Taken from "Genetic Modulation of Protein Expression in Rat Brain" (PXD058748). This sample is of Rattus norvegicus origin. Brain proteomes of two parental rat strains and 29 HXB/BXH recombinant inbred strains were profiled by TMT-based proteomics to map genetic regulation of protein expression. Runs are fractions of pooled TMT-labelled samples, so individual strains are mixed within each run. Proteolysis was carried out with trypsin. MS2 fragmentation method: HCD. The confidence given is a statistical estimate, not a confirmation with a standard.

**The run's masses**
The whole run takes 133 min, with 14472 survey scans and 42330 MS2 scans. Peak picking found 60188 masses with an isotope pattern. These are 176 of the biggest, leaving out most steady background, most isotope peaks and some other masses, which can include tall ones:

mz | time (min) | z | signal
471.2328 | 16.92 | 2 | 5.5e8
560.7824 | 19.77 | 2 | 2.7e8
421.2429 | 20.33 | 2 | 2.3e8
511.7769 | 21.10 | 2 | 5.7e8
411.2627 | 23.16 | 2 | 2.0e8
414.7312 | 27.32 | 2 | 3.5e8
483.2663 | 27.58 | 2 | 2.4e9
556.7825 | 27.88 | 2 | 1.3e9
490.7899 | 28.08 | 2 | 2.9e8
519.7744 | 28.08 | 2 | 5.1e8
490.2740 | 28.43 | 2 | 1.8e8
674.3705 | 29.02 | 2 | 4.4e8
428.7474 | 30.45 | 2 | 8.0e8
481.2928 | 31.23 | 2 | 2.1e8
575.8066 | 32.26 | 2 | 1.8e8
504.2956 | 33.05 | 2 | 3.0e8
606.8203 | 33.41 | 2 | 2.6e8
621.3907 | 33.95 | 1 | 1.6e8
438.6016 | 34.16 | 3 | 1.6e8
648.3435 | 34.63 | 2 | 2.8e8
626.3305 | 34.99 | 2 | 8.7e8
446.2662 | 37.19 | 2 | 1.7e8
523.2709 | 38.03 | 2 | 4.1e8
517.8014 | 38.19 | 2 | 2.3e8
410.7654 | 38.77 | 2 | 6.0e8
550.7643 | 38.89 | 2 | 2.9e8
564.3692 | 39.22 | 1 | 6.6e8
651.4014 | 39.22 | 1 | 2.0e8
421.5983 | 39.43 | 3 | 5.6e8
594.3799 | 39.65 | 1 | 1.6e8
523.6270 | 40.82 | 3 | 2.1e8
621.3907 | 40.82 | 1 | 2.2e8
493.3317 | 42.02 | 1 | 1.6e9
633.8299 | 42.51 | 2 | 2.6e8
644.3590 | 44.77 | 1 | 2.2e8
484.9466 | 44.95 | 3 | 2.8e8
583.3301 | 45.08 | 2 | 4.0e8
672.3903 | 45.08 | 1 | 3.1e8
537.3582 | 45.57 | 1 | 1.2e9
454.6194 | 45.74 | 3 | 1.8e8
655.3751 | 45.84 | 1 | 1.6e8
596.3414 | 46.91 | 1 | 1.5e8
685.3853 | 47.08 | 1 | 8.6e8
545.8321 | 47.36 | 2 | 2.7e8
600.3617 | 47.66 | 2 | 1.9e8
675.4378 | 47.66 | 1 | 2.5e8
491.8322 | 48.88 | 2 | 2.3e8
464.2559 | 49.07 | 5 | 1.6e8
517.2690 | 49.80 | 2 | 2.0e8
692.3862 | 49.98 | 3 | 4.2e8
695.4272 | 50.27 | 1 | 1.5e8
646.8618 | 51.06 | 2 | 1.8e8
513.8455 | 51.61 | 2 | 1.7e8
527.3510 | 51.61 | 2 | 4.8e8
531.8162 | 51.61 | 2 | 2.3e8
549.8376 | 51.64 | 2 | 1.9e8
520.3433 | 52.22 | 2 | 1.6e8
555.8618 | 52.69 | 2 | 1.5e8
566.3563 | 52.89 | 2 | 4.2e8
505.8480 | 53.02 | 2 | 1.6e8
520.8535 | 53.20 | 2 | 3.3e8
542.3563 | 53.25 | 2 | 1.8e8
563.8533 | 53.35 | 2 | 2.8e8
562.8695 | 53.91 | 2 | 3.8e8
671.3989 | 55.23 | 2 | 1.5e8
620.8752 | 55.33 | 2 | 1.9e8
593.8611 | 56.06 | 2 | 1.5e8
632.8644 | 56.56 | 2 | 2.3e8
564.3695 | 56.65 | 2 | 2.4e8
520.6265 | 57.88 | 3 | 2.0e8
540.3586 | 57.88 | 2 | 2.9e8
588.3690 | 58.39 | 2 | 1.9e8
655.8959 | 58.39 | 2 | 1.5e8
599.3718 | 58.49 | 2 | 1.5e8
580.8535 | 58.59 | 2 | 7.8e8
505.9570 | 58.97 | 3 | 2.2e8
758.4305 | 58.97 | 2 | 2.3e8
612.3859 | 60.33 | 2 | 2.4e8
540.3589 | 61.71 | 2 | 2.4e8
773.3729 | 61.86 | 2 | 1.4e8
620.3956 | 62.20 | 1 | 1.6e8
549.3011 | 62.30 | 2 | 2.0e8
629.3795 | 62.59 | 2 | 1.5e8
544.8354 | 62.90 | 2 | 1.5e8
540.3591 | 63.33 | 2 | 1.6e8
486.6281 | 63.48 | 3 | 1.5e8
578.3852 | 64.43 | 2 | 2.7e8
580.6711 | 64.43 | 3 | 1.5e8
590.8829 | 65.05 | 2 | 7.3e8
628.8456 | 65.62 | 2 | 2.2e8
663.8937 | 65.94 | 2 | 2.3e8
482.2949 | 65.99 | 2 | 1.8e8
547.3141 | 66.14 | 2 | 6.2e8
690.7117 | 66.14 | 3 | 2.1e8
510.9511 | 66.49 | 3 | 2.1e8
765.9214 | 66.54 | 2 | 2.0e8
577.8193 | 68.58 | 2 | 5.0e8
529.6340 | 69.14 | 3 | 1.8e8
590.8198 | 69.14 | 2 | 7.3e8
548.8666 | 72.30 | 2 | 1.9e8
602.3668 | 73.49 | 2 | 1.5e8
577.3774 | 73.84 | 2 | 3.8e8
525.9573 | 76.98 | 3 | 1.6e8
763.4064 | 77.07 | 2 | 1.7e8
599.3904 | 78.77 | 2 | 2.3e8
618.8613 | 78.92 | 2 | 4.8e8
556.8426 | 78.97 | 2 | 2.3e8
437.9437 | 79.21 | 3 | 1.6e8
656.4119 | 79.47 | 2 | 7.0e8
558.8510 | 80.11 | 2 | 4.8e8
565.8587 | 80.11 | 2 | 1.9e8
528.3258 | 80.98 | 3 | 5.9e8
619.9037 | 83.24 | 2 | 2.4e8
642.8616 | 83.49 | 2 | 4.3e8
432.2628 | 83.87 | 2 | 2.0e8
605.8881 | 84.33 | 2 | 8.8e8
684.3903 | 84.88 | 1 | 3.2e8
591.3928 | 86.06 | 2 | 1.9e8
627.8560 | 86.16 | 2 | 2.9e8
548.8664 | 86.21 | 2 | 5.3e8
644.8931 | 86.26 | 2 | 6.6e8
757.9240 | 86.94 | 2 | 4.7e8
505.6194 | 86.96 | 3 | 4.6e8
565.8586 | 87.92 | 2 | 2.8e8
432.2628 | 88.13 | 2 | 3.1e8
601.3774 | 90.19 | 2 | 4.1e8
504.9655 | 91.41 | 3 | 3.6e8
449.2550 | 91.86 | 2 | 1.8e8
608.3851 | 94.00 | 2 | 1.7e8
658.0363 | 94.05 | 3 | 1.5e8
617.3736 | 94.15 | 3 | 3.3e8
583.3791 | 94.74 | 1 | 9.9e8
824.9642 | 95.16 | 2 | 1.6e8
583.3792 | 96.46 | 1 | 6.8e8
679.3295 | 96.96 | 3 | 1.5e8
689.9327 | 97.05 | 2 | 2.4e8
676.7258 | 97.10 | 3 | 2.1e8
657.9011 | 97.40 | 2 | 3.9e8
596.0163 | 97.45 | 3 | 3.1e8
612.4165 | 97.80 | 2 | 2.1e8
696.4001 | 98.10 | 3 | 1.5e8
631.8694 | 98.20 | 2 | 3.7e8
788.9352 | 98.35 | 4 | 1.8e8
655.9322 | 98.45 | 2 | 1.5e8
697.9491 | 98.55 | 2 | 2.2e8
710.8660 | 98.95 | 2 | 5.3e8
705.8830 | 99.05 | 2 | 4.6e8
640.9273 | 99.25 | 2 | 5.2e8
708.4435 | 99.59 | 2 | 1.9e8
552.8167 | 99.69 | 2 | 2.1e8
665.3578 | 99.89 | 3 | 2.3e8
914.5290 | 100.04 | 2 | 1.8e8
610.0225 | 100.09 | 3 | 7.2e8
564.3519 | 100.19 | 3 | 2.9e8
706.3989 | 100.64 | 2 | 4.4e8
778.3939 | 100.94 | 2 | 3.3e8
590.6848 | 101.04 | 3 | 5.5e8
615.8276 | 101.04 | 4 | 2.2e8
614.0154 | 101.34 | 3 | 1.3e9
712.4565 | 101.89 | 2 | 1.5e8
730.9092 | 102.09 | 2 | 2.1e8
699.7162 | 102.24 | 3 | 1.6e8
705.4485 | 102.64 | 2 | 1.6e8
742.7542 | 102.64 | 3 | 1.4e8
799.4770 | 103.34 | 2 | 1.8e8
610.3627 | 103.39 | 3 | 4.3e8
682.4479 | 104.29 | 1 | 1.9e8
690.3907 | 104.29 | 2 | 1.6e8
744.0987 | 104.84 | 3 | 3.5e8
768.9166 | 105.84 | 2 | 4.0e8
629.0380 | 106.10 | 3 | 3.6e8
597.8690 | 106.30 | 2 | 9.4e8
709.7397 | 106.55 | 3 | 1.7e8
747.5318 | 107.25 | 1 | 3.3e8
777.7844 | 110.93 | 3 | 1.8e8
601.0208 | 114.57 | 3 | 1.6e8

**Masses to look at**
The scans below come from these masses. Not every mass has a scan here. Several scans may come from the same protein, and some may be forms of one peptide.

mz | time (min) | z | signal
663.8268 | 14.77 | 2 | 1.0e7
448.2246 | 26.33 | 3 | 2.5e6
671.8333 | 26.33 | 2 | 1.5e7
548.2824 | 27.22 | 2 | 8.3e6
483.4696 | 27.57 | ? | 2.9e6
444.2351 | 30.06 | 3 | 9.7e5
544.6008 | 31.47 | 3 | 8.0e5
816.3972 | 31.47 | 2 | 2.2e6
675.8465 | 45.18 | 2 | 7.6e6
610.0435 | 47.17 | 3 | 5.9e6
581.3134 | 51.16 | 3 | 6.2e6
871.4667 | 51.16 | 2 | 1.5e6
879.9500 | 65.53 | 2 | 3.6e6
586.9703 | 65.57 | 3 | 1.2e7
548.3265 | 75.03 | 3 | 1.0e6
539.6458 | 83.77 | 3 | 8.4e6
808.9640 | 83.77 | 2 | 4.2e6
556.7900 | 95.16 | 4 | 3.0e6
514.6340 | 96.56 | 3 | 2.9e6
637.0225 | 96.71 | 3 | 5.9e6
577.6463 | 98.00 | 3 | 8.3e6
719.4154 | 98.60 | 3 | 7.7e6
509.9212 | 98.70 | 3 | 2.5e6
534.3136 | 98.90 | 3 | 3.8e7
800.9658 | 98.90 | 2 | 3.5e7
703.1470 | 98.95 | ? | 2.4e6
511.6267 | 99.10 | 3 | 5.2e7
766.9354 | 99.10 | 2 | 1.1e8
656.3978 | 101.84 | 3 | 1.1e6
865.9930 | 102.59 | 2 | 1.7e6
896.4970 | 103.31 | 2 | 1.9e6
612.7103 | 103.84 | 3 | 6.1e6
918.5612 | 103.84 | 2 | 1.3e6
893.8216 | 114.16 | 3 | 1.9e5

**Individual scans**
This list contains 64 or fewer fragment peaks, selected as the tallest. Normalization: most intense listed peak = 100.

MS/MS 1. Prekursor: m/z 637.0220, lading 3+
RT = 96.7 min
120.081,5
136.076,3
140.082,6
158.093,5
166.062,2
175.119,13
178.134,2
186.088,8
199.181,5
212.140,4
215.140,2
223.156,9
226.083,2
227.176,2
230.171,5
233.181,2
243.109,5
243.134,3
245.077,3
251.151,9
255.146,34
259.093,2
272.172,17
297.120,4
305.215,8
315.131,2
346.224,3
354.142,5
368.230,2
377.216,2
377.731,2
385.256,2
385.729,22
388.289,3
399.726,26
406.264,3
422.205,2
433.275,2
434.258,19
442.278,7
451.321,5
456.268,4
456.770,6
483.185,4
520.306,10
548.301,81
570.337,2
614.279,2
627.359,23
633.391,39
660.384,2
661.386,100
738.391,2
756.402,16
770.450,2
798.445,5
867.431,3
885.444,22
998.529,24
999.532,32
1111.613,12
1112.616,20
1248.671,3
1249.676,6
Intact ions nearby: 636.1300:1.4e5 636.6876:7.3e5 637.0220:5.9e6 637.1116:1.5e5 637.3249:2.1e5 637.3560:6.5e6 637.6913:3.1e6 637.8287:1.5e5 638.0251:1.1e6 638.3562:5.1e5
Putative peptide: (tmtpro)-ENLHLLEEGQGLPR
Confidence in the match: 99%
Not ruled out: none found
Matched peaks: 175.12 -> y1 | 272.17 -> y2 | 385.26 -> y3 | 442.28 -> y4 | 570.34 -> y5 | 627.36 -> y6 | 756.40 -> y7 | 885.44 -> y8 | 998.53 -> y9 | 1111.61 -> y10 | 1248.67 -> y11 | 434.26 -> b1 | 548.30 -> b2 | 661.39 -> b3 | 798.45 -> b4 | 399.73 -> b4++ | 456.27 -> b5++ | 158.09 -> y1-NH3 | 255.15 -> y2-NH3 | 368.23 -> y3-NH3 | 867.43 -> y8-H2O | 406.26 -> a1 | 520.31 -> a2 | 633.39 -> a3 | 770.45 -> a4 | 186.09 -> int. GQ | 199.18 -> int. LL-CO | 215.14 -> int. LE-CO | 223.16 -> int. LH-CO | 227.18 -> int. LL | 243.11 -> int. GQG | 243.13 -> int. LE | 251.15 -> int. LH | 259.09 -> int. EE | 297.12 -> int. EGQ-H2O | 315.13 -> int. EGQ | 305.22 -> intact tag

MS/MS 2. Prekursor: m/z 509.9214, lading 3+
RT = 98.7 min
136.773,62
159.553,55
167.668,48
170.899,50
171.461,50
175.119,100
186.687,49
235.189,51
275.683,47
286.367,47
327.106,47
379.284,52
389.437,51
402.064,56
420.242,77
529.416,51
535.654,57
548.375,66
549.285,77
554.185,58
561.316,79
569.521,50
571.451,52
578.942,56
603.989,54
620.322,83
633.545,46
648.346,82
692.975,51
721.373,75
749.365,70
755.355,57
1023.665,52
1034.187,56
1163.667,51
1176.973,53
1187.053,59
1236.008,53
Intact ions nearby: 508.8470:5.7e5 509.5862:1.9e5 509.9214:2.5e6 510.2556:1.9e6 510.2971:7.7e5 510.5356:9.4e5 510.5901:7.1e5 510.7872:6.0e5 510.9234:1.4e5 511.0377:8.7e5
Putative peptide: (tmtpro)-DEAEMSSWLR
Confidence in the match: 99%
Not ruled out: none found
Matched peaks: 175.12 -> y1 | 561.32 -> y4 | 648.35 -> y5 | 420.24 -> b1 | 549.29 -> b2 | 620.32 -> b3 | 749.37 -> b4 | 721.37 -> a4

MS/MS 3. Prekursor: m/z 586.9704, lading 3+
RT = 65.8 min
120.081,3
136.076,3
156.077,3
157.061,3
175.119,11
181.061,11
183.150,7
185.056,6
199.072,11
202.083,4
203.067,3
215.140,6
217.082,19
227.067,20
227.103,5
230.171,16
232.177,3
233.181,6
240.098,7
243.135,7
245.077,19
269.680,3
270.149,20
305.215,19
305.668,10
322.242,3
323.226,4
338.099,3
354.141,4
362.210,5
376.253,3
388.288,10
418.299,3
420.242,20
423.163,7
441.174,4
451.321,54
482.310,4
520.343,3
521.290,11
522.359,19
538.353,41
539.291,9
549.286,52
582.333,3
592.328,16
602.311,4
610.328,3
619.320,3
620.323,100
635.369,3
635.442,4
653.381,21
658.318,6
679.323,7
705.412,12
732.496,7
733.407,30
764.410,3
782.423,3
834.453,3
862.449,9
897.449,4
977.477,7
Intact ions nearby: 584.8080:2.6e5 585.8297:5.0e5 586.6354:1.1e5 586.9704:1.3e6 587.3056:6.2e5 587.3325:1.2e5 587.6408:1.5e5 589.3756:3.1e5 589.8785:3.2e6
Putative peptide: (tmtpro)-DEALEDEDSK(tmtpro)
Confidence in the match: 99%
Not ruled out: none found
Matched peaks: 451.32 -> y1 | 538.35 -> y2 | 269.68 -> y2++ | 653.38 -> y3 | 782.42 -> y4 | 897.45 -> y5 | 420.24 -> b1 | 549.29 -> b2 | 620.32 -> b3 | 733.41 -> b4 | 862.45 -> b5 | 977.48 -> b6 | 520.34 -> y2-H2O | 635.37 -> y3-H2O | 764.41 -> y4-H2O | 602.31 -> b3-H2O | 521.29 -> a2 | 592.33 -> a3 | 705.41 -> a4 | 834.45 -> a5 | 185.06 -> int. DS-H2O | 203.07 -> int. DS | 215.14 -> int. LE-CO | 217.08 -> int. ED-CO | 227.07 -> int. ED-H2O | 243.14 -> int. LE | 245.08 -> int. ED | 305.22 -> intact tag

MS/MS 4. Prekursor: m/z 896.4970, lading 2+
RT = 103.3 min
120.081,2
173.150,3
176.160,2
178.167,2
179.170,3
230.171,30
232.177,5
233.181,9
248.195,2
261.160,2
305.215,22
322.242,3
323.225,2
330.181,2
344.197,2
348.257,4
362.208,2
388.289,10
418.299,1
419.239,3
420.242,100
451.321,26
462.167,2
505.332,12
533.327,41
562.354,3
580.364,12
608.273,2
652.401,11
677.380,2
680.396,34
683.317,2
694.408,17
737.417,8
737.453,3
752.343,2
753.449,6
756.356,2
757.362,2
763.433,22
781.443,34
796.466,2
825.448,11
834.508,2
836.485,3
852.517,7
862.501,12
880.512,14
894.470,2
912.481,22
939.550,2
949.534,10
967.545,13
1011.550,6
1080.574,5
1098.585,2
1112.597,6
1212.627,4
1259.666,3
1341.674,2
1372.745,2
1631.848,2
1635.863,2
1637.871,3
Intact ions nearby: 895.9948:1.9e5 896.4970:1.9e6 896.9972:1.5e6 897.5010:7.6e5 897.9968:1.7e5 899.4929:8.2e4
Putative peptide: (tmtpro)-DIFTVSMNEK(tmtpro)
Confidence in the match: 99%
Not ruled out: none found
Matched peaks: 451.32 -> y1 | 580.36 -> y2 | 694.41 -> y3 | 825.45 -> y4 | 912.48 -> y5 | 1011.55 -> y6 | 1112.60 -> y7 | 1259.67 -> y8 | 1372.75 -> y9 | 420.24 -> b1 | 533.33 -> b2 | 680.40 -> b3 | 781.44 -> b4 | 880.51 -> b5 | 967.55 -> b6 | 1098.59 -> b7 | 1212.63 -> b8 | 1341.67 -> b9 | 562.35 -> y2-H2O | 677.38 -> y3-NH3 | 894.47 -> y5-H2O | 763.43 -> b4-H2O | 862.50 -> b5-H2O | 949.53 -> b6-H2O | 1080.57 -> b7-H2O | 505.33 -> a2 | 652.40 -> a3 | 753.45 -> a4 | 852.52 -> a5 | 939.55 -> a6 | 261.16 -> int. IF | 344.20 -> int. IFT-H2O | 362.21 -> int. IFT | 462.17 -> int. SMNE | 120.08 -> imm F | 305.22 -> intact tag

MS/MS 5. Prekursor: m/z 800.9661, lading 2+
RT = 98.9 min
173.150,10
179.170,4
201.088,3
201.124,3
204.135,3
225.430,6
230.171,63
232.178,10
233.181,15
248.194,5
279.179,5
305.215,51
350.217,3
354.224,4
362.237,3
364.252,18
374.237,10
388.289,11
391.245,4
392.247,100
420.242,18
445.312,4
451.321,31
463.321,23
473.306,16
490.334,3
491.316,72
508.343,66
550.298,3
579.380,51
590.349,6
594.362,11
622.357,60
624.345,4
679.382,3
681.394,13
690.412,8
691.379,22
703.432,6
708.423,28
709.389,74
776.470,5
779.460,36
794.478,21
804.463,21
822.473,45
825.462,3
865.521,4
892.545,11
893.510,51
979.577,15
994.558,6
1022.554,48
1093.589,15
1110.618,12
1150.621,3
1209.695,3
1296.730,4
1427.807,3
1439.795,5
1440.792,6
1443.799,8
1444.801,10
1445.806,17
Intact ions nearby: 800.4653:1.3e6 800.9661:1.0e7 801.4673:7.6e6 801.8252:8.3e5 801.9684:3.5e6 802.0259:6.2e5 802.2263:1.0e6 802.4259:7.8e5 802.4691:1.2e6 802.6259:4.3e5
Putative peptide: (tmtpro)-SVMSLAEAGK(tmtpro)
Confidence in the match: 99%
Not ruled out: none found
Matched peaks: 451.32 -> y1 | 508.34 -> y2 | 579.38 -> y3 | 708.42 -> y4 | 779.46 -> y5 | 892.55 -> y6 | 979.58 -> y7 | 1110.62 -> y8 | 1209.70 -> y9 | 392.25 -> b1 | 491.32 -> b2 | 622.36 -> b3 | 709.39 -> b4 | 822.47 -> b5 | 893.51 -> b6 | 1022.55 -> b7 | 1093.59 -> b8 | 1150.62 -> b9 | 490.33 -> y2-H2O | 690.41 -> y4-H2O | 473.31 -> b2-H2O | 691.38 -> b4-H2O | 804.46 -> b5-H2O | 364.25 -> a1 | 463.32 -> a2 | 594.36 -> a3 | 681.39 -> a4 | 794.48 -> a5 | 865.52 -> a6 | 994.56 -> a7 | 201.09 -> int. AE | 201.12 -> int. SL | 305.22 -> intact tag

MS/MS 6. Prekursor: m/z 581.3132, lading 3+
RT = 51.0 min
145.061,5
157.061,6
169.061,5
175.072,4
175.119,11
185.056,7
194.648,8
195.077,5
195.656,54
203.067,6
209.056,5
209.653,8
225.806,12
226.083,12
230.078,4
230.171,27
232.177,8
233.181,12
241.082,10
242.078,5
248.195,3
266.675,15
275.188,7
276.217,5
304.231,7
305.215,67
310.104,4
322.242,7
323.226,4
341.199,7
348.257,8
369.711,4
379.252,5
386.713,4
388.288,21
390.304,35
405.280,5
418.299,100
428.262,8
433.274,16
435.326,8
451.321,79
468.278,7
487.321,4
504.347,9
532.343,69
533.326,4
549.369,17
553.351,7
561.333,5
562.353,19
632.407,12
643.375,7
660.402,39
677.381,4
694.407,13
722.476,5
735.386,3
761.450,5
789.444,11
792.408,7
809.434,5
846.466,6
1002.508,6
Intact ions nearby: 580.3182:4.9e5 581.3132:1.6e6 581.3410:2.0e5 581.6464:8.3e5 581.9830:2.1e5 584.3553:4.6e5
Putative peptide: (tmtpro)-INQEGSDNEK(tmtpro)
Confidence in the match: 99%
Not ruled out: none found
Matched peaks: 451.32 -> y1 | 694.41 -> y3 | 809.43 -> y4 | 418.30 -> b1 | 532.34 -> b2 | 660.40 -> b3 | 789.44 -> b4 | 846.47 -> b5 | 562.35 -> y2-H2O | 677.38 -> y3-NH3 | 792.41 -> y4-NH3 | 643.38 -> b3-NH3 | 390.30 -> a1 | 504.35 -> a2 | 632.41 -> a3 | 761.45 -> a4 | 145.06 -> int. GS | 175.07 -> int. SD-CO | 185.06 -> int. SD-H2O | 203.07 -> int. SD | 230.08 -> int. DN | 305.22 -> intact tag

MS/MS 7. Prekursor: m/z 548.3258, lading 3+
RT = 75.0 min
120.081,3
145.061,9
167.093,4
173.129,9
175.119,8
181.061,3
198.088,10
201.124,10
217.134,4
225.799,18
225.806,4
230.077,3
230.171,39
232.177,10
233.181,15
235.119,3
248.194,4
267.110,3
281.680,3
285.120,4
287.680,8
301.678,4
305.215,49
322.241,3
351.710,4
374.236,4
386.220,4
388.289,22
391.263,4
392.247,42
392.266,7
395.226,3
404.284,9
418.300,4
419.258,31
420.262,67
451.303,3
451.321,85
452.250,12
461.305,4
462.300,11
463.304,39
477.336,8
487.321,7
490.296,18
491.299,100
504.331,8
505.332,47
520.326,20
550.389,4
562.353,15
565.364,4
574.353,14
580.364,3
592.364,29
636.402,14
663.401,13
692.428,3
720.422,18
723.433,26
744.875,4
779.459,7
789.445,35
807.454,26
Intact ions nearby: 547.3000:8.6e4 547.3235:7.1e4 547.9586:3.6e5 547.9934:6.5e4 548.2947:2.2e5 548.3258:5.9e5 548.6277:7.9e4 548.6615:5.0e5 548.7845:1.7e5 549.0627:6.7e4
Putative peptide: (tmtpro)-SISQSISGQK(tmtpro)
Confidence in the match: 99%
Not ruled out: none found
Matched peaks: 451.32 -> y1 | 636.40 -> y3 | 723.43 -> y4 | 392.25 -> b1 | 505.33 -> b2 | 592.36 -> b3 | 720.42 -> b4 | 807.45 -> b5 | 562.35 -> y2-NH3 | 281.68 -> y2-NH3++ | 487.32 -> b2-H2O | 574.35 -> b3-H2O | 789.45 -> b5-H2O | 477.34 -> a2 | 692.43 -> a4 | 779.46 -> a5 | 305.22 -> intact tag

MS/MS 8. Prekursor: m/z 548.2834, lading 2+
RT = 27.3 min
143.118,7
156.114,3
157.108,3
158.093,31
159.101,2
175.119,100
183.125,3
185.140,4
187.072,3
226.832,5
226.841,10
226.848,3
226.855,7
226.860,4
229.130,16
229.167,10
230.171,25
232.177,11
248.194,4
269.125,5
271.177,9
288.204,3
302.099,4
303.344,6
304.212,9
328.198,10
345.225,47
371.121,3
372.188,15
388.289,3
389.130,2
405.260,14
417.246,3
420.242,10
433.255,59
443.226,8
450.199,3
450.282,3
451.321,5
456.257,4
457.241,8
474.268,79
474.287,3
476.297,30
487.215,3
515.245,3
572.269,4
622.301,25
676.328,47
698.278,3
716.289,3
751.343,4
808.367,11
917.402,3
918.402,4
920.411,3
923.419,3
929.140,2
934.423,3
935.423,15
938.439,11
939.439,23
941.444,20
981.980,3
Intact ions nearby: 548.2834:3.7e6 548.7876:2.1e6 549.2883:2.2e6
Putative peptide: (tmtpro)-DSDEGLR
Confidence in the match: 98%
Not ruled out: none found
Matched peaks: 175.12 -> y1 | 288.20 -> y2 | 345.23 -> y3 | 474.27 -> y4 | 676.33 -> y6 | 420.24 -> b1 | 622.30 -> b3 | 751.34 -> b4 | 808.37 -> b5 | 157.11 -> y1-H2O | 158.09 -> y1-NH3 | 271.18 -> y2-NH3 | 328.20 -> y3-NH3 | 456.26 -> y4-H2O | 457.24 -> y4-NH3 | 572.27 -> y5-NH3 | 187.07 -> int. EG | 302.10 -> int. DEG | 389.13 -> int. SDEG

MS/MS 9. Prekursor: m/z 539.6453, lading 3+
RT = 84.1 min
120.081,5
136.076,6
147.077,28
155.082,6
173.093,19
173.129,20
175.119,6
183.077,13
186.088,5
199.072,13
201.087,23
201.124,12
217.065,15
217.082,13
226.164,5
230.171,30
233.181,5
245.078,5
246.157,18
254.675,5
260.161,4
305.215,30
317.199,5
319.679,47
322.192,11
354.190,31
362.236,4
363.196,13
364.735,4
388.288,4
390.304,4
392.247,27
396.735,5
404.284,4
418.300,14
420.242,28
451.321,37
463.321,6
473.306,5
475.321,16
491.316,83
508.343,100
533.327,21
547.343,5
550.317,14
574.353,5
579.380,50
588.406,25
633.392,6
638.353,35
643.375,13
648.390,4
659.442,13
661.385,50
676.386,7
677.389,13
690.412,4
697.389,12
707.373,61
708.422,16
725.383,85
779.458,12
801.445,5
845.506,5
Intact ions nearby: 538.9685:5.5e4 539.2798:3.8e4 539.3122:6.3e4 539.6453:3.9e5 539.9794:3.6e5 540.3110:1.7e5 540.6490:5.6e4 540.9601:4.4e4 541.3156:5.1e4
Against scan 5, this peptide measures about 16.00 Da heavier. Shared peaks include scan 5's b1, b2, y1, y2, y3, y4 and y5. Moved by the same mass: that scan's b3 to 638.35, b4 to 725.38.
Putative peptide: (tmtpro)-SVM(ox)SLAEAGK(tmtpro)
Confidence in the match: 99%
Not ruled out: none found
Matched peaks: 451.32 -> y1 | 226.16 -> y1++ | 508.34 -> y2 | 254.68 -> y2++ | 579.38 -> y3 | 708.42 -> y4 | 779.46 -> y5 | 392.25 -> b1 | 491.32 -> b2 | 638.35 -> b3 | 725.38 -> b4 | 690.41 -> y4-H2O | 473.31 -> b2-H2O | 574.35 -> b3-CH4SO | 661.39 -> b4-CH4SO | 707.37 -> b4-H2O | 845.51 -> b6-CH4SO | 463.32 -> a2 | 697.39 -> a4 | 173.09 -> int. AE-CO | 173.13 -> int. SL-CO | 183.08 -> int. AE-H2O | 201.09 -> int. AE | 201.12 -> int. SL | 305.22 -> intact tag

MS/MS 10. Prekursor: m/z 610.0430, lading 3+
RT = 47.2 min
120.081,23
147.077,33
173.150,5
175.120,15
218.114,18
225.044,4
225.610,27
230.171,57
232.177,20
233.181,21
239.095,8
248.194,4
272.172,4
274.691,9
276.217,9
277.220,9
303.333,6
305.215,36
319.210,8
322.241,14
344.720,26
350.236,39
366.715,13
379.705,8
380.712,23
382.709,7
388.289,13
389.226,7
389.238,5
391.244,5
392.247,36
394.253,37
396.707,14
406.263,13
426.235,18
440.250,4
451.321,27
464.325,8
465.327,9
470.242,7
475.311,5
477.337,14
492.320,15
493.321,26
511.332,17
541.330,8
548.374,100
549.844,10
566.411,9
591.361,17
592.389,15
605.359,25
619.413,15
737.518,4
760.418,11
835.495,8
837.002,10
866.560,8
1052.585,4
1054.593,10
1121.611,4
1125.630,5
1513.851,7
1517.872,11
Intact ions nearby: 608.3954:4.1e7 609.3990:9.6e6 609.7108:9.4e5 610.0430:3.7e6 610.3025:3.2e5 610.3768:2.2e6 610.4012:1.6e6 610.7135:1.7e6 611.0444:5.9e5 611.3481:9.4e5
Putative peptide: (tmtpro)-K(tmtpro)ETNQAPK(tmtpro)
Confidence in the match: 99%
Not ruled out: none found
Matched peaks: 451.32 -> y1 | 548.37 -> y2 | 274.69 -> y2++ | 619.41 -> y3 | 737.52 -> b1 | 866.56 -> b2 | 541.33 -> b4++ | 605.36 -> b5++ | 305.22 -> intact tag

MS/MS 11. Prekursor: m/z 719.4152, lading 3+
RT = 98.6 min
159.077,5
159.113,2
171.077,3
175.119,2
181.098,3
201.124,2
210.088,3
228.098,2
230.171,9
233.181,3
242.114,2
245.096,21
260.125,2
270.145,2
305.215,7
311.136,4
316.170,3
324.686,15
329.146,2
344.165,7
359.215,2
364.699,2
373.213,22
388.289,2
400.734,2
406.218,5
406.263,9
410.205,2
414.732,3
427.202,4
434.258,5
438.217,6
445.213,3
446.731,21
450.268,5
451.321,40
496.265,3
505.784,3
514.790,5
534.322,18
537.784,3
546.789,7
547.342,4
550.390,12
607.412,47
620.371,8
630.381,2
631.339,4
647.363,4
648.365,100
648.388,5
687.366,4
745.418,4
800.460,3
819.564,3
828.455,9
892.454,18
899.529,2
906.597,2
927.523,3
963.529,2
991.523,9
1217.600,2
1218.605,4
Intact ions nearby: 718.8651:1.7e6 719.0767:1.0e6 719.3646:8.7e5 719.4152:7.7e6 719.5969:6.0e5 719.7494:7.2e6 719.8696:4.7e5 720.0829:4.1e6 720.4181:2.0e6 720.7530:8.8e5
Putative peptide: (tmtpro)-TQNPM(ox)VTGTSVLGVK(tmtpro)
Confidence in the match: 99%
Not ruled out: none found
Matched peaks: 451.32 -> y1 | 550.39 -> y2 | 607.41 -> y3 | 819.56 -> y5 | 906.60 -> y6 | 406.26 -> b1 | 534.32 -> b2 | 648.37 -> b3 | 745.42 -> b4 | 892.45 -> b5 | 991.52 -> b6 | 631.34 -> b3-NH3 | 828.46 -> b5-CH4SO | 927.52 -> b6-CH4SO | 620.37 -> a3 | 963.53 -> a6 | 159.08 -> int. TG | 201.12 -> int. VT | 242.11 -> int. TGT-H2O | 245.10 -> int. PM(ox) | 260.13 -> int. TGT | 344.17 -> int. PM(ox)V | 445.21 -> int. PM(ox)VT | 305.22 -> intact tag

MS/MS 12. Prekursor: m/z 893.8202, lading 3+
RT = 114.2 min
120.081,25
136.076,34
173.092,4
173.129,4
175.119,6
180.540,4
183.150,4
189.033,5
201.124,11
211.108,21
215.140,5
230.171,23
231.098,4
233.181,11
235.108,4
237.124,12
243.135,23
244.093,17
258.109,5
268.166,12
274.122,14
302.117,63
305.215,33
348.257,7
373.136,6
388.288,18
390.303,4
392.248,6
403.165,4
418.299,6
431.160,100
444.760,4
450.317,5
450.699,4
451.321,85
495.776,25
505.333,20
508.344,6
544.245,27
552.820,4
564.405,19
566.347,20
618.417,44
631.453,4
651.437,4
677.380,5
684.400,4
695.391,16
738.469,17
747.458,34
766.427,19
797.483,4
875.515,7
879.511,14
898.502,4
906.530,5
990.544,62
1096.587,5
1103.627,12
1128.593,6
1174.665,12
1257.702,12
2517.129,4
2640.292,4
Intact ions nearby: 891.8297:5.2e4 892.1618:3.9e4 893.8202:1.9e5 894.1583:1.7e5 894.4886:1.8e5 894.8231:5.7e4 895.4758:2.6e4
Putative peptide: (tmtpro)-SLLEQDLATYITEC(cam)SSLK(tmtpro)
Confidence in the match: 99%
Not ruled out: none found
Matched peaks: 451.32 -> y1 | 564.41 -> y2 | 651.44 -> y3 | 738.47 -> y4 | 898.50 -> y5 | 1128.59 -> y7 | 392.25 -> b1 | 505.33 -> b2 | 618.42 -> b3 | 747.46 -> b4 | 875.52 -> b5 | 990.54 -> b6 | 1103.63 -> b7 | 1174.67 -> b8 | 1257.70 -> b9-H2O | 373.14 -> int. EQD | 136.08 -> imm Y | 305.22 -> intact tag

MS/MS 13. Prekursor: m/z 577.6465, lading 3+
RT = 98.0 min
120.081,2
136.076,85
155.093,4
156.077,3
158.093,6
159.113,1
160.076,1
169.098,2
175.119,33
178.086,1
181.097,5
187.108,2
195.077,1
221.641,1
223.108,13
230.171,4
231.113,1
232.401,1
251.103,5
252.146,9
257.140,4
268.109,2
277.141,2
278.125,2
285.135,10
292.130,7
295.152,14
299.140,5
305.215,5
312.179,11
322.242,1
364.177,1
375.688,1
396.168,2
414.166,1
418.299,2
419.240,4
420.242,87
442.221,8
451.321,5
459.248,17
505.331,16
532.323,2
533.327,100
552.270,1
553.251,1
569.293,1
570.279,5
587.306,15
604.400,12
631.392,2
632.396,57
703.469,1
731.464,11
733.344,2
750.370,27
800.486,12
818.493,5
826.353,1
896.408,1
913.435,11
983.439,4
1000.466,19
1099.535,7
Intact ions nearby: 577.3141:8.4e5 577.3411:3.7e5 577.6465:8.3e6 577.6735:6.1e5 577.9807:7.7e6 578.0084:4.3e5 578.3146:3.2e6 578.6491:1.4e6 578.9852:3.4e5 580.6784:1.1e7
Putative peptide: (tmtpro)-DLVVSYYQFHR
Confidence in the match: 99%
Not ruled out: none found
Matched peaks: 175.12 -> y1 | 312.18 -> y2 | 459.25 -> y3 | 587.31 -> y4 | 750.37 -> y5 | 375.69 -> y5++ | 913.44 -> y6 | 1000.47 -> y7 | 1099.54 -> y8 | 420.24 -> b1 | 533.33 -> b2 | 632.40 -> b3 | 731.46 -> b4 | 818.49 -> b5 | 158.09 -> y1-NH3 | 295.15 -> y2-NH3 | 442.22 -> y3-NH3 | 569.29 -> y4-H2O | 570.28 -> y4-NH3 | 733.34 -> y5-NH3 | 896.41 -> y6-NH3 | 983.44 -> y7-NH3 | 800.49 -> b5-H2O | 505.33 -> a2 | 604.40 -> a3 | 703.47 -> a4 | 159.11 -> int. VS-CO | 169.10 -> int. VS-H2O | 187.11 -> int. VS | 223.11 -> int. SY-CO | 251.10 -> int. SY | 257.14 -> int. FH-CO | 285.14 -> int. FH | 292.13 -> int. YQ | 414.17 -> int. SYY | 120.08 -> imm F | 136.08 -> imm Y | 305.22 -> intact tag

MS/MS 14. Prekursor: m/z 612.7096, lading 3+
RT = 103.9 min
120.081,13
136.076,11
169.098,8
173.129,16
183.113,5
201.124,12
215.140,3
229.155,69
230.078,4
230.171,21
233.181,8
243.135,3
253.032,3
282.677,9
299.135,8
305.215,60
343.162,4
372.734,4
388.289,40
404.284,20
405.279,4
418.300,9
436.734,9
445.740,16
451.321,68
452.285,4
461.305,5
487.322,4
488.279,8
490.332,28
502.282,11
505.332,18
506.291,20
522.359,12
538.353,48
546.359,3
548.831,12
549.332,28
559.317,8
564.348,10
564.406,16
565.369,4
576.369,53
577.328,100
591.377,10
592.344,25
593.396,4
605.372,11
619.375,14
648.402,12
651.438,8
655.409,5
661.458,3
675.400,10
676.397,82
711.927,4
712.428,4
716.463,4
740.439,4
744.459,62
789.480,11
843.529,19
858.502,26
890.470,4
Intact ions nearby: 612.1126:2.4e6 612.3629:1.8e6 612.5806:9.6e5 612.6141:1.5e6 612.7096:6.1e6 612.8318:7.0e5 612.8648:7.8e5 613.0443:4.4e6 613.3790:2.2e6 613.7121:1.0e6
Putative peptide: (tmtpro)-VTAPAVLNDISK(tmtpro)
Confidence in the match: 99%
Not ruled out: none found
Matched peaks: 451.32 -> y1 | 538.35 -> y2 | 651.44 -> y3 | 404.28 -> b1 | 505.33 -> b2 | 576.37 -> b3 | 744.46 -> b5 | 843.53 -> b6 | 487.32 -> b2-H2O | 655.41 -> b4-H2O | 716.46 -> a5 | 343.16 -> int. LND | 305.22 -> intact tag

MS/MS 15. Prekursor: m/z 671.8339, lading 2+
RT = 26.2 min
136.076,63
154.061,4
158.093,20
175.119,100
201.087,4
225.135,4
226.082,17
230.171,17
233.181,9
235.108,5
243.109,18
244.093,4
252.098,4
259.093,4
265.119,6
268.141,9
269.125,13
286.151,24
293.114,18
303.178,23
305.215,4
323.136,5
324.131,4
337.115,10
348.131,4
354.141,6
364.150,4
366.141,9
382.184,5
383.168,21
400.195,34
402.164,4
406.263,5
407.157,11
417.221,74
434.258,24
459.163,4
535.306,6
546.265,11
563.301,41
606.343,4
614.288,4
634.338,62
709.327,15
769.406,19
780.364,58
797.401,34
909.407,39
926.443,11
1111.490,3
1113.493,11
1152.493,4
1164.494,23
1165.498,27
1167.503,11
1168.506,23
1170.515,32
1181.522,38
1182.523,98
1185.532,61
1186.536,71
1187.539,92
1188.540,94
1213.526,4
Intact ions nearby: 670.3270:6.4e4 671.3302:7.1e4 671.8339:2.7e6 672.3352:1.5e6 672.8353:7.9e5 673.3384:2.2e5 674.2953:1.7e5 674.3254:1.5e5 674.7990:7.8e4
Putative peptide: (tmtpro)-EEAYENQR
Confidence in the match: 99%
Not ruled out: none found
Matched peaks: 175.12 -> y1 | 303.18 -> y2 | 417.22 -> y3 | 546.27 -> y4 | 709.33 -> y5 | 780.36 -> y6 | 909.41 -> y7 | 434.26 -> b1 | 563.30 -> b2 | 634.34 -> b3 | 797.40 -> b4 | 926.44 -> b5 | 158.09 -> y1-NH3 | 286.15 -> y2-NH3 | 400.20 -> y3-NH3 | 265.12 -> y4-NH3++ | 406.26 -> a1 | 535.31 -> a2 | 606.34 -> a3 | 769.41 -> a4 | 201.09 -> int. EA | 226.08 -> int. EN-H2O | 235.11 -> int. AY | 243.11 -> int. NQ | 244.09 -> int. EN | 293.11 -> int. YE | 364.15 -> int. EAY | 407.16 -> int. YEN | 136.08 -> imm Y | 305.22 -> intact tag

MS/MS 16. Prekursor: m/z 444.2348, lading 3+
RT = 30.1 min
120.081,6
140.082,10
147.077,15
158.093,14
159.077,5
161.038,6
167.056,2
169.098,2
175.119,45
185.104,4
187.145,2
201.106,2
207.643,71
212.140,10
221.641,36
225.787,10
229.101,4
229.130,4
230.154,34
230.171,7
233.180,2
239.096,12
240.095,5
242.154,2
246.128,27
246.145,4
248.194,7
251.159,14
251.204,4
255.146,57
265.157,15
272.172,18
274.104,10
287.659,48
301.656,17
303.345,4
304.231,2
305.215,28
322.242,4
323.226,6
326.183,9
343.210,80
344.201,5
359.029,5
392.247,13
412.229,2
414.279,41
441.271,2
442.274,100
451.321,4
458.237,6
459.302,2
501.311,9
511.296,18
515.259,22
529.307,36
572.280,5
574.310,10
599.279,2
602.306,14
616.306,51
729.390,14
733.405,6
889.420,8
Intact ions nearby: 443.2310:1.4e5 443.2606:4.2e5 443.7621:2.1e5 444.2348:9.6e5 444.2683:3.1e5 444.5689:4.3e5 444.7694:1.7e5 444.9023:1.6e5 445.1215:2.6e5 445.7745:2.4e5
Putative peptide: (tmtpro)-HC(cam)ITGDAPR
Confidence in the match: 99%
Not ruled out: none found
Matched peaks: 175.12 -> y1 | 272.17 -> y2 | 343.21 -> y3 | 458.24 -> y4 | 515.26 -> y5 | 616.31 -> y6 | 729.39 -> y7 | 889.42 -> y8 | 442.27 -> b1 | 221.64 -> b1++ | 602.31 -> b2 | 301.66 -> b2++ | 158.09 -> y1-NH3 | 255.15 -> y2-NH3 | 326.18 -> y3-NH3 | 599.28 -> y6-NH3 | 414.28 -> a1 | 574.31 -> a2 | 159.08 -> int. TG | 169.10 -> int. AP | 274.10 -> int. TGD | 305.22 -> intact tag

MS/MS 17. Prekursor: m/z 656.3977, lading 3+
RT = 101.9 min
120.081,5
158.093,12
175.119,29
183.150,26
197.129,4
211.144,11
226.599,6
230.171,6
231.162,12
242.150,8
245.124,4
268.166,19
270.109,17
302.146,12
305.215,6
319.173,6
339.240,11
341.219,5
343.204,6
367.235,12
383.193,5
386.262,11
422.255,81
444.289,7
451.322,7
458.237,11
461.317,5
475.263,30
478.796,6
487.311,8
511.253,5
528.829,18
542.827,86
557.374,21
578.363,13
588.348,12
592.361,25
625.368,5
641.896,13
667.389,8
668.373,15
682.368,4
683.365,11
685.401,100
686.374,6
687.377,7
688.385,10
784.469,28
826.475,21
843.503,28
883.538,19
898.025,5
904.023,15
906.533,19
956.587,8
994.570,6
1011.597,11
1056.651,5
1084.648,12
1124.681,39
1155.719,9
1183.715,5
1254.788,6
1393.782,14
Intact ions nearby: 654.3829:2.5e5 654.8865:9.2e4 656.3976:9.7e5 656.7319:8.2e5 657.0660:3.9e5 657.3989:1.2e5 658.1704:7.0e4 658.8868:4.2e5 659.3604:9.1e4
Putative peptide: (tmtpro)-RLPGDIQVVPIGVGSR
Confidence in the match: 99%
Not ruled out: none found
Matched peaks: 175.12 -> y1 | 319.17 -> y3 | 475.26 -> y5 | 588.35 -> y6 | 685.40 -> y7 | 343.20 -> y7++ | 784.47 -> y8 | 883.54 -> y9 | 1011.60 -> y10 | 1124.68 -> y11 | 1393.78 -> y14 | 461.32 -> b1 | 231.16 -> b1++ | 843.50 -> b5 | 422.26 -> b5++ | 956.59 -> b6 | 478.80 -> b6++ | 1084.65 -> b7 | 542.83 -> b7++ | 1183.72 -> b8 | 592.36 -> b8++ | 641.90 -> b9++ | 158.09 -> y1-NH3 | 245.12 -> y2-NH3 | 302.15 -> y3-NH3 | 458.24 -> y5-NH3 | 667.39 -> y7-H2O | 668.37 -> y7-NH3 | 994.57 -> y10-NH3 | 688.39 -> y14-H2O++ | 557.37 -> b2-NH3 | 826.48 -> b5-NH3 | 1056.65 -> a7 | 1155.72 -> a8 | 183.15 -> int. LP-CO | 197.13 -> int. VP | 211.14 -> int. LP | 242.15 -> int. IQ | 268.17 -> int. LPG | 270.11 -> int. PGD | 341.22 -> int. IQV | 367.24 -> int. VPIG | 383.19 -> int. LPGD | 511.25 -> int. PGDIQ | 305.22 -> intact tag

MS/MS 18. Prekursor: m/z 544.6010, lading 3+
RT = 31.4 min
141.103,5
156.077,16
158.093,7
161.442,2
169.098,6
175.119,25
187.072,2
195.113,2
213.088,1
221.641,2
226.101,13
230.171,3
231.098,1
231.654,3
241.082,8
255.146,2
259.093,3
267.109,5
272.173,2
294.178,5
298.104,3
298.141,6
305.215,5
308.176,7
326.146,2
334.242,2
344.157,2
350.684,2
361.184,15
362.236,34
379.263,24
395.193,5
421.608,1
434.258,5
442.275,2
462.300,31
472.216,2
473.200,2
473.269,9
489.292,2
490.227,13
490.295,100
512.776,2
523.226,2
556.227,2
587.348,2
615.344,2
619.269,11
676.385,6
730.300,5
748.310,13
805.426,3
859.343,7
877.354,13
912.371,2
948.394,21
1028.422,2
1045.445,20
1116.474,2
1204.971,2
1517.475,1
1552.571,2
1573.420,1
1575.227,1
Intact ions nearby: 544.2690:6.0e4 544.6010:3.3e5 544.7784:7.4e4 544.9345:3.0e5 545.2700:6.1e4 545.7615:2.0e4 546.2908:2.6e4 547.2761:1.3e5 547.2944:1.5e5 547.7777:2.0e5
Putative peptide: (tmtpro)-GQPPAEEEEGER
Confidence in the match: 99%
Not ruled out: none found
Matched peaks: 175.12 -> y1 | 361.18 -> y3 | 490.23 -> y4 | 619.27 -> y5 | 748.31 -> y6 | 877.35 -> y7 | 948.39 -> y8 | 1045.45 -> y9 | 523.23 -> y9++ | 362.24 -> b1 | 490.30 -> b2 | 587.35 -> b3 | 158.09 -> y1-NH3 | 344.16 -> y3-NH3 | 472.22 -> y4-H2O | 473.20 -> y4-NH3 | 730.30 -> y6-H2O | 859.34 -> y7-H2O | 1028.42 -> y9-NH3 | 473.27 -> b2-NH3 | 334.24 -> a1 | 462.30 -> a2 | 141.10 -> int. PA-CO | 169.10 -> int. PA | 187.07 -> int. EG | 195.11 -> int. PP | 231.10 -> int. EE-CO | 241.08 -> int. EE-H2O | 259.09 -> int. EE | 298.14 -> int. PAE | 395.19 -> int. PPAE | 556.23 -> int. PAEEE | 305.22 -> intact tag

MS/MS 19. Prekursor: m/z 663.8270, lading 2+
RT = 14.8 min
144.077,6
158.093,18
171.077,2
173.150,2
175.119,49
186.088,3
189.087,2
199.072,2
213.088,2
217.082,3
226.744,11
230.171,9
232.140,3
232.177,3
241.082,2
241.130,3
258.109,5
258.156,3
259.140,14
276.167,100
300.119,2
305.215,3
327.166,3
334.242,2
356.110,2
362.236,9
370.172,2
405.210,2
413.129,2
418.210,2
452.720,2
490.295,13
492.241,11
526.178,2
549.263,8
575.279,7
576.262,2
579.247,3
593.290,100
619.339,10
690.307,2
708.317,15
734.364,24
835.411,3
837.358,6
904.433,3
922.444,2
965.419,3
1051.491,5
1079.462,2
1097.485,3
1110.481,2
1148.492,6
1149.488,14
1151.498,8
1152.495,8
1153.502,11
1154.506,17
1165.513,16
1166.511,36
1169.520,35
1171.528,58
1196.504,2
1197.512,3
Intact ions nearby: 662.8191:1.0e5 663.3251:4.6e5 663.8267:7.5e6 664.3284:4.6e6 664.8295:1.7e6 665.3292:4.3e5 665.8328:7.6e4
Putative peptide: (tmtpro)-GQEDTSETR
Confidence in the match: 99%
Not ruled out: none found
Matched peaks: 175.12 -> y1 | 276.17 -> y2 | 405.21 -> y3 | 492.24 -> y4 | 593.29 -> y5 | 708.32 -> y6 | 837.36 -> y7 | 965.42 -> y8 | 362.24 -> b1 | 490.30 -> b2 | 619.34 -> b3 | 734.36 -> b4 | 835.41 -> b5 | 922.44 -> b6 | 1051.49 -> b7 | 158.09 -> y1-NH3 | 258.16 -> y2-H2O | 259.14 -> y2-NH3 | 575.28 -> y5-H2O | 576.26 -> y5-NH3 | 690.31 -> y6-H2O | 904.43 -> b6-H2O | 334.24 -> a1 | 171.08 -> int. TS-H2O | 189.09 -> int. TS | 199.07 -> int. DT-H2O | 217.08 -> int. DT | 258.11 -> int. QE | 305.22 -> intact tag

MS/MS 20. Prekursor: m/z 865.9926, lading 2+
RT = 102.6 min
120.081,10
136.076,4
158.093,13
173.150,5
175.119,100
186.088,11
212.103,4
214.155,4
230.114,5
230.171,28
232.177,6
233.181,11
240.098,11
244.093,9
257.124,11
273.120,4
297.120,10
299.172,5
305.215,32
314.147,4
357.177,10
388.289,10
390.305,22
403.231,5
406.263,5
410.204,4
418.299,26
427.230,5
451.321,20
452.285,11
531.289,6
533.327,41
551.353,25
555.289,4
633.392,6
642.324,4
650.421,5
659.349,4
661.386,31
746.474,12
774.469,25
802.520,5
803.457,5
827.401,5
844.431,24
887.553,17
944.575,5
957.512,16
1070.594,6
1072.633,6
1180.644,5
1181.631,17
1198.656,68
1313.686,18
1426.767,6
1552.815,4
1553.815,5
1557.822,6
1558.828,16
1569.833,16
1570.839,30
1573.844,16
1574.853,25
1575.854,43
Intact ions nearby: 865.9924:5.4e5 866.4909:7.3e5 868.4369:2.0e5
Putative peptide: (tmtpro)-LDQLLGQQQLDR
Confidence in the match: 50%
Not ruled out: (tmtpro)-LDQILGQQQLDR (50%)
I/L variants: identical fragment masses.
Matched peaks (first sequence): 175.12 -> y1 | 403.23 -> y3 | 531.29 -> y4 | 659.35 -> y5 | 844.43 -> y7 | 957.51 -> y8 | 1070.59 -> y9 | 1198.66 -> y10 | 1313.69 -> y11 | 418.30 -> b1 | 533.33 -> b2 | 661.39 -> b3 | 774.47 -> b4 | 887.55 -> b5 | 944.58 -> b6 | 1072.63 -> b7 | 158.09 -> y1-NH3 | 273.12 -> y2-NH3 | 642.32 -> y5-NH3 | 827.40 -> y7-NH3 | 1180.64 -> y10-H2O | 1181.63 -> y10-NH3 | 390.31 -> a1 | 633.39 -> a3 | 746.47 -> a4 | 186.09 -> int. GQ | 244.09 -> int. DQ | 257.12 -> int. QQ | 299.17 -> int. LGQ | 314.15 -> int. GQQ | 357.18 -> int. DQL | 427.23 -> int. LGQQ | 305.22 -> intact tag

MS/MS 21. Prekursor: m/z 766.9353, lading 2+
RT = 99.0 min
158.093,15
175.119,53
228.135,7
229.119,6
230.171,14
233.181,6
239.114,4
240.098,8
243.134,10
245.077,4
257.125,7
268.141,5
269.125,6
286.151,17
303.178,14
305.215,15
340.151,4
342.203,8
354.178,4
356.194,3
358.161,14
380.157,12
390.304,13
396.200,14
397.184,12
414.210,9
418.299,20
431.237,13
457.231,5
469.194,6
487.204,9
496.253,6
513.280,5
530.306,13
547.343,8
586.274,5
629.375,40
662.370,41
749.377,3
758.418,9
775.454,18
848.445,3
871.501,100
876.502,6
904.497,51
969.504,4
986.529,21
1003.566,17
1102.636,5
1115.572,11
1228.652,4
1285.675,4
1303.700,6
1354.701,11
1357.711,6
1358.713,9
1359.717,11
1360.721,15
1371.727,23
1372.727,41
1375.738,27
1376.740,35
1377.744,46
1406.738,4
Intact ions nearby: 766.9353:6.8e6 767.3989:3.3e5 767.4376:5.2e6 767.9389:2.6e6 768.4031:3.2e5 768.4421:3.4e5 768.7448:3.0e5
Putative peptide: (tmtpro)-LEDLEVVQQR
Confidence in the match: 99%
Not ruled out: none found
Matched peaks: 175.12 -> y1 | 303.18 -> y2 | 431.24 -> y3 | 530.31 -> y4 | 629.38 -> y5 | 758.42 -> y6 | 871.50 -> y7 | 986.53 -> y8 | 1115.57 -> y9 | 418.30 -> b1 | 547.34 -> b2 | 662.37 -> b3 | 775.45 -> b4 | 904.50 -> b5 | 1003.57 -> b6 | 1102.64 -> b7 | 158.09 -> y1-NH3 | 286.15 -> y2-NH3 | 414.21 -> y3-NH3 | 513.28 -> y4-NH3 | 969.50 -> y8-NH3 | 390.30 -> a1 | 876.50 -> a5 | 228.14 -> int. VQ | 229.12 -> int. DL | 243.13 -> int. LE | 245.08 -> int. ED | 257.13 -> int. QQ | 340.15 -> int. EDL-H2O | 342.20 -> int. LEV | 356.19 -> int. VQQ | 358.16 -> int. EDL | 457.23 -> int. DLEV | 487.20 -> int. EDLE | 305.22 -> intact tag

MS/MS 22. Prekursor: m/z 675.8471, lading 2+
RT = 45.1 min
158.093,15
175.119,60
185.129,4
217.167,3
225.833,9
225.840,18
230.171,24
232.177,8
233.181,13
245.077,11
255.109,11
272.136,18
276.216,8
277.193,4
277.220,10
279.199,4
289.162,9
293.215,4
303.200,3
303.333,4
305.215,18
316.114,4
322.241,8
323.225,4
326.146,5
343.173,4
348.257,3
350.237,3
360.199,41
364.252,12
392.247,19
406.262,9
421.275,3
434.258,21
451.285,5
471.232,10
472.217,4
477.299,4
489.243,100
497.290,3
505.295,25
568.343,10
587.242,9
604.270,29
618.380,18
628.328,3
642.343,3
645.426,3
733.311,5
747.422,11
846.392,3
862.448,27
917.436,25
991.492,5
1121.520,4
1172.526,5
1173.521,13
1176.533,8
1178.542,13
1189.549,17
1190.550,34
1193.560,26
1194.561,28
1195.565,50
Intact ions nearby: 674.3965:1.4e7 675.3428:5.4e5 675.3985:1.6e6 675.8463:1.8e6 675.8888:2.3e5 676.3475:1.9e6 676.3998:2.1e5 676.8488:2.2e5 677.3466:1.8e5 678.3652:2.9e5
Putative peptide: (tmtpro)-EALEDEANR
Confidence in the match: 99%
Not ruled out: none found
Matched peaks: 175.12 -> y1 | 289.16 -> y2 | 360.20 -> y3 | 489.24 -> y4 | 604.27 -> y5 | 733.31 -> y6 | 846.39 -> y7 | 917.44 -> y8 | 434.26 -> b1 | 505.30 -> b2 | 618.38 -> b3 | 747.42 -> b4 | 862.45 -> b5 | 991.49 -> b6 | 158.09 -> y1-NH3 | 272.14 -> y2-NH3 | 343.17 -> y3-NH3 | 471.23 -> y4-H2O | 472.22 -> y4-NH3 | 587.24 -> y5-NH3 | 406.26 -> a1 | 477.30 -> a2 | 185.13 -> int. AL | 245.08 -> int. ED | 316.11 -> int. DEA | 305.22 -> intact tag

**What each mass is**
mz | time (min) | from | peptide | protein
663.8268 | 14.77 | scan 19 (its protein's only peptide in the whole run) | (tmtpro)-GQEDTSETR | Map4 (rests on one peptide)
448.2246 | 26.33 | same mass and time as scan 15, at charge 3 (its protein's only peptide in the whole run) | (tmtpro)-EEAYENQR | Tecpr1 (rests on one peptide)
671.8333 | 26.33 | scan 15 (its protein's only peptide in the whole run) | (tmtpro)-EEAYENQR | Tecpr1 (rests on one peptide)
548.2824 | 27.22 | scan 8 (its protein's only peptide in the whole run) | (tmtpro)-DSDEGLR | Pigm (rests on one peptide)
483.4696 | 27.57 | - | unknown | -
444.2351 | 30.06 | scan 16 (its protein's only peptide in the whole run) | (tmtpro)-HC(cam)ITGDAPR | Usp35 (rests on one peptide)
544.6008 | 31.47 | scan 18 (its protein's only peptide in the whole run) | (tmtpro)-GQPPAEEEEGER | Zc3h4 (rests on one peptide)
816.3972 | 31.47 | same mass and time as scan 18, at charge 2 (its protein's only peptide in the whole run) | (tmtpro)-GQPPAEEEEGER | Zc3h4 (rests on one peptide)
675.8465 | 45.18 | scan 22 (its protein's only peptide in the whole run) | (tmtpro)-EALEDEANR | Magee1 (rests on one peptide)
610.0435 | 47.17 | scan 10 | (tmtpro)-K(tmtpro)ETNQAPK(tmtpro) | Lrrc59
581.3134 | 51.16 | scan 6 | (tmtpro)-INQEGSDNEK(tmtpro) | Hook3
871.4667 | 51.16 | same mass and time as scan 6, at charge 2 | (tmtpro)-INQEGSDNEK(tmtpro) | Hook3
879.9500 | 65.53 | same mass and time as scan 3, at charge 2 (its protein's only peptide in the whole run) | (tmtpro)-DEALEDEDSK(tmtpro) | Eif2s2 (rests on one peptide)
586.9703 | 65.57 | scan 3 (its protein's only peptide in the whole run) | (tmtpro)-DEALEDEDSK(tmtpro) | Eif2s2 (rests on one peptide)
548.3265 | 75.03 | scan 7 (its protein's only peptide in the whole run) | (tmtpro)-SISQSISGQK(tmtpro) | Gatad2b (rests on one peptide)
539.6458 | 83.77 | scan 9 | (tmtpro)-SVM(ox)SLAEAGK(tmtpro) | Calb2
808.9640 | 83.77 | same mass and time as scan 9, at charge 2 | (tmtpro)-SVM(ox)SLAEAGK(tmtpro) | Calb2
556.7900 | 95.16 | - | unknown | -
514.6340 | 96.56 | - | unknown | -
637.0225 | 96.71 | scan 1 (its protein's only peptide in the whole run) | (tmtpro)-ENLHLLEEGQGLPR | Unc80 (rests on one peptide)
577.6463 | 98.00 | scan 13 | (tmtpro)-DLVVSYYQFHR | Sult4a1
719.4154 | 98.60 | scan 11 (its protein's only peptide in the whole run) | (tmtpro)-TQNPM(ox)VTGTSVLGVK(tmtpro) | Psmb4 (rests on one peptide)
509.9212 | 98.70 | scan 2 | (tmtpro)-DEAEMSSWLR | Sptbn2
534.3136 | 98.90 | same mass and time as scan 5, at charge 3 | (tmtpro)-SVMSLAEAGK(tmtpro) | Calb2
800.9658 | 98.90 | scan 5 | (tmtpro)-SVMSLAEAGK(tmtpro) | Calb2
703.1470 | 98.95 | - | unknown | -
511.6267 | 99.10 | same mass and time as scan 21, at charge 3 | (tmtpro)-LEDLEVVQQR | Sptbn2
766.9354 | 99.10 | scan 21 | (tmtpro)-LEDLEVVQQR | Sptbn2
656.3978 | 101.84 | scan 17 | (tmtpro)-RLPGDIQVVPIGVGSR | Vwf
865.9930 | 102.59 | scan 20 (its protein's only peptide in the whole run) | (tmtpro)-LDQLLGQQQLDR (I or L uncertain) | Abcg3l1 (rests on one peptide)
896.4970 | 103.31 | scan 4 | (tmtpro)-DIFTVSMNEK(tmtpro) | Sult4a1
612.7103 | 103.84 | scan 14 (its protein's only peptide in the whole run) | (tmtpro)-VTAPAVLNDISK(tmtpro) | Prrc2c (rests on one peptide)
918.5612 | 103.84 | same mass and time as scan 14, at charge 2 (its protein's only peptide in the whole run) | (tmtpro)-VTAPAVLNDISK(tmtpro) | Prrc2c (rests on one peptide)
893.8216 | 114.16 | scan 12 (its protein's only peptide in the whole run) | (tmtpro)-SLLEQDLATYITEC(cam)SSLK(tmtpro) | Cit (rests on one peptide)

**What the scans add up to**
- Scans 2 and 21: 2 peptides of Spectrin beta chain, non-erythrocytic 2 (Sptbn2, Q9QWN8). These scans cover residues 884-893 and 2312-2321 of its 2388 residues.
- Scans 4 and 13: 2 peptides of Sulfotransferase 4A1 (Sult4a1, P63047). These scans cover residues 137-147 and 255-264 of its 284 residues.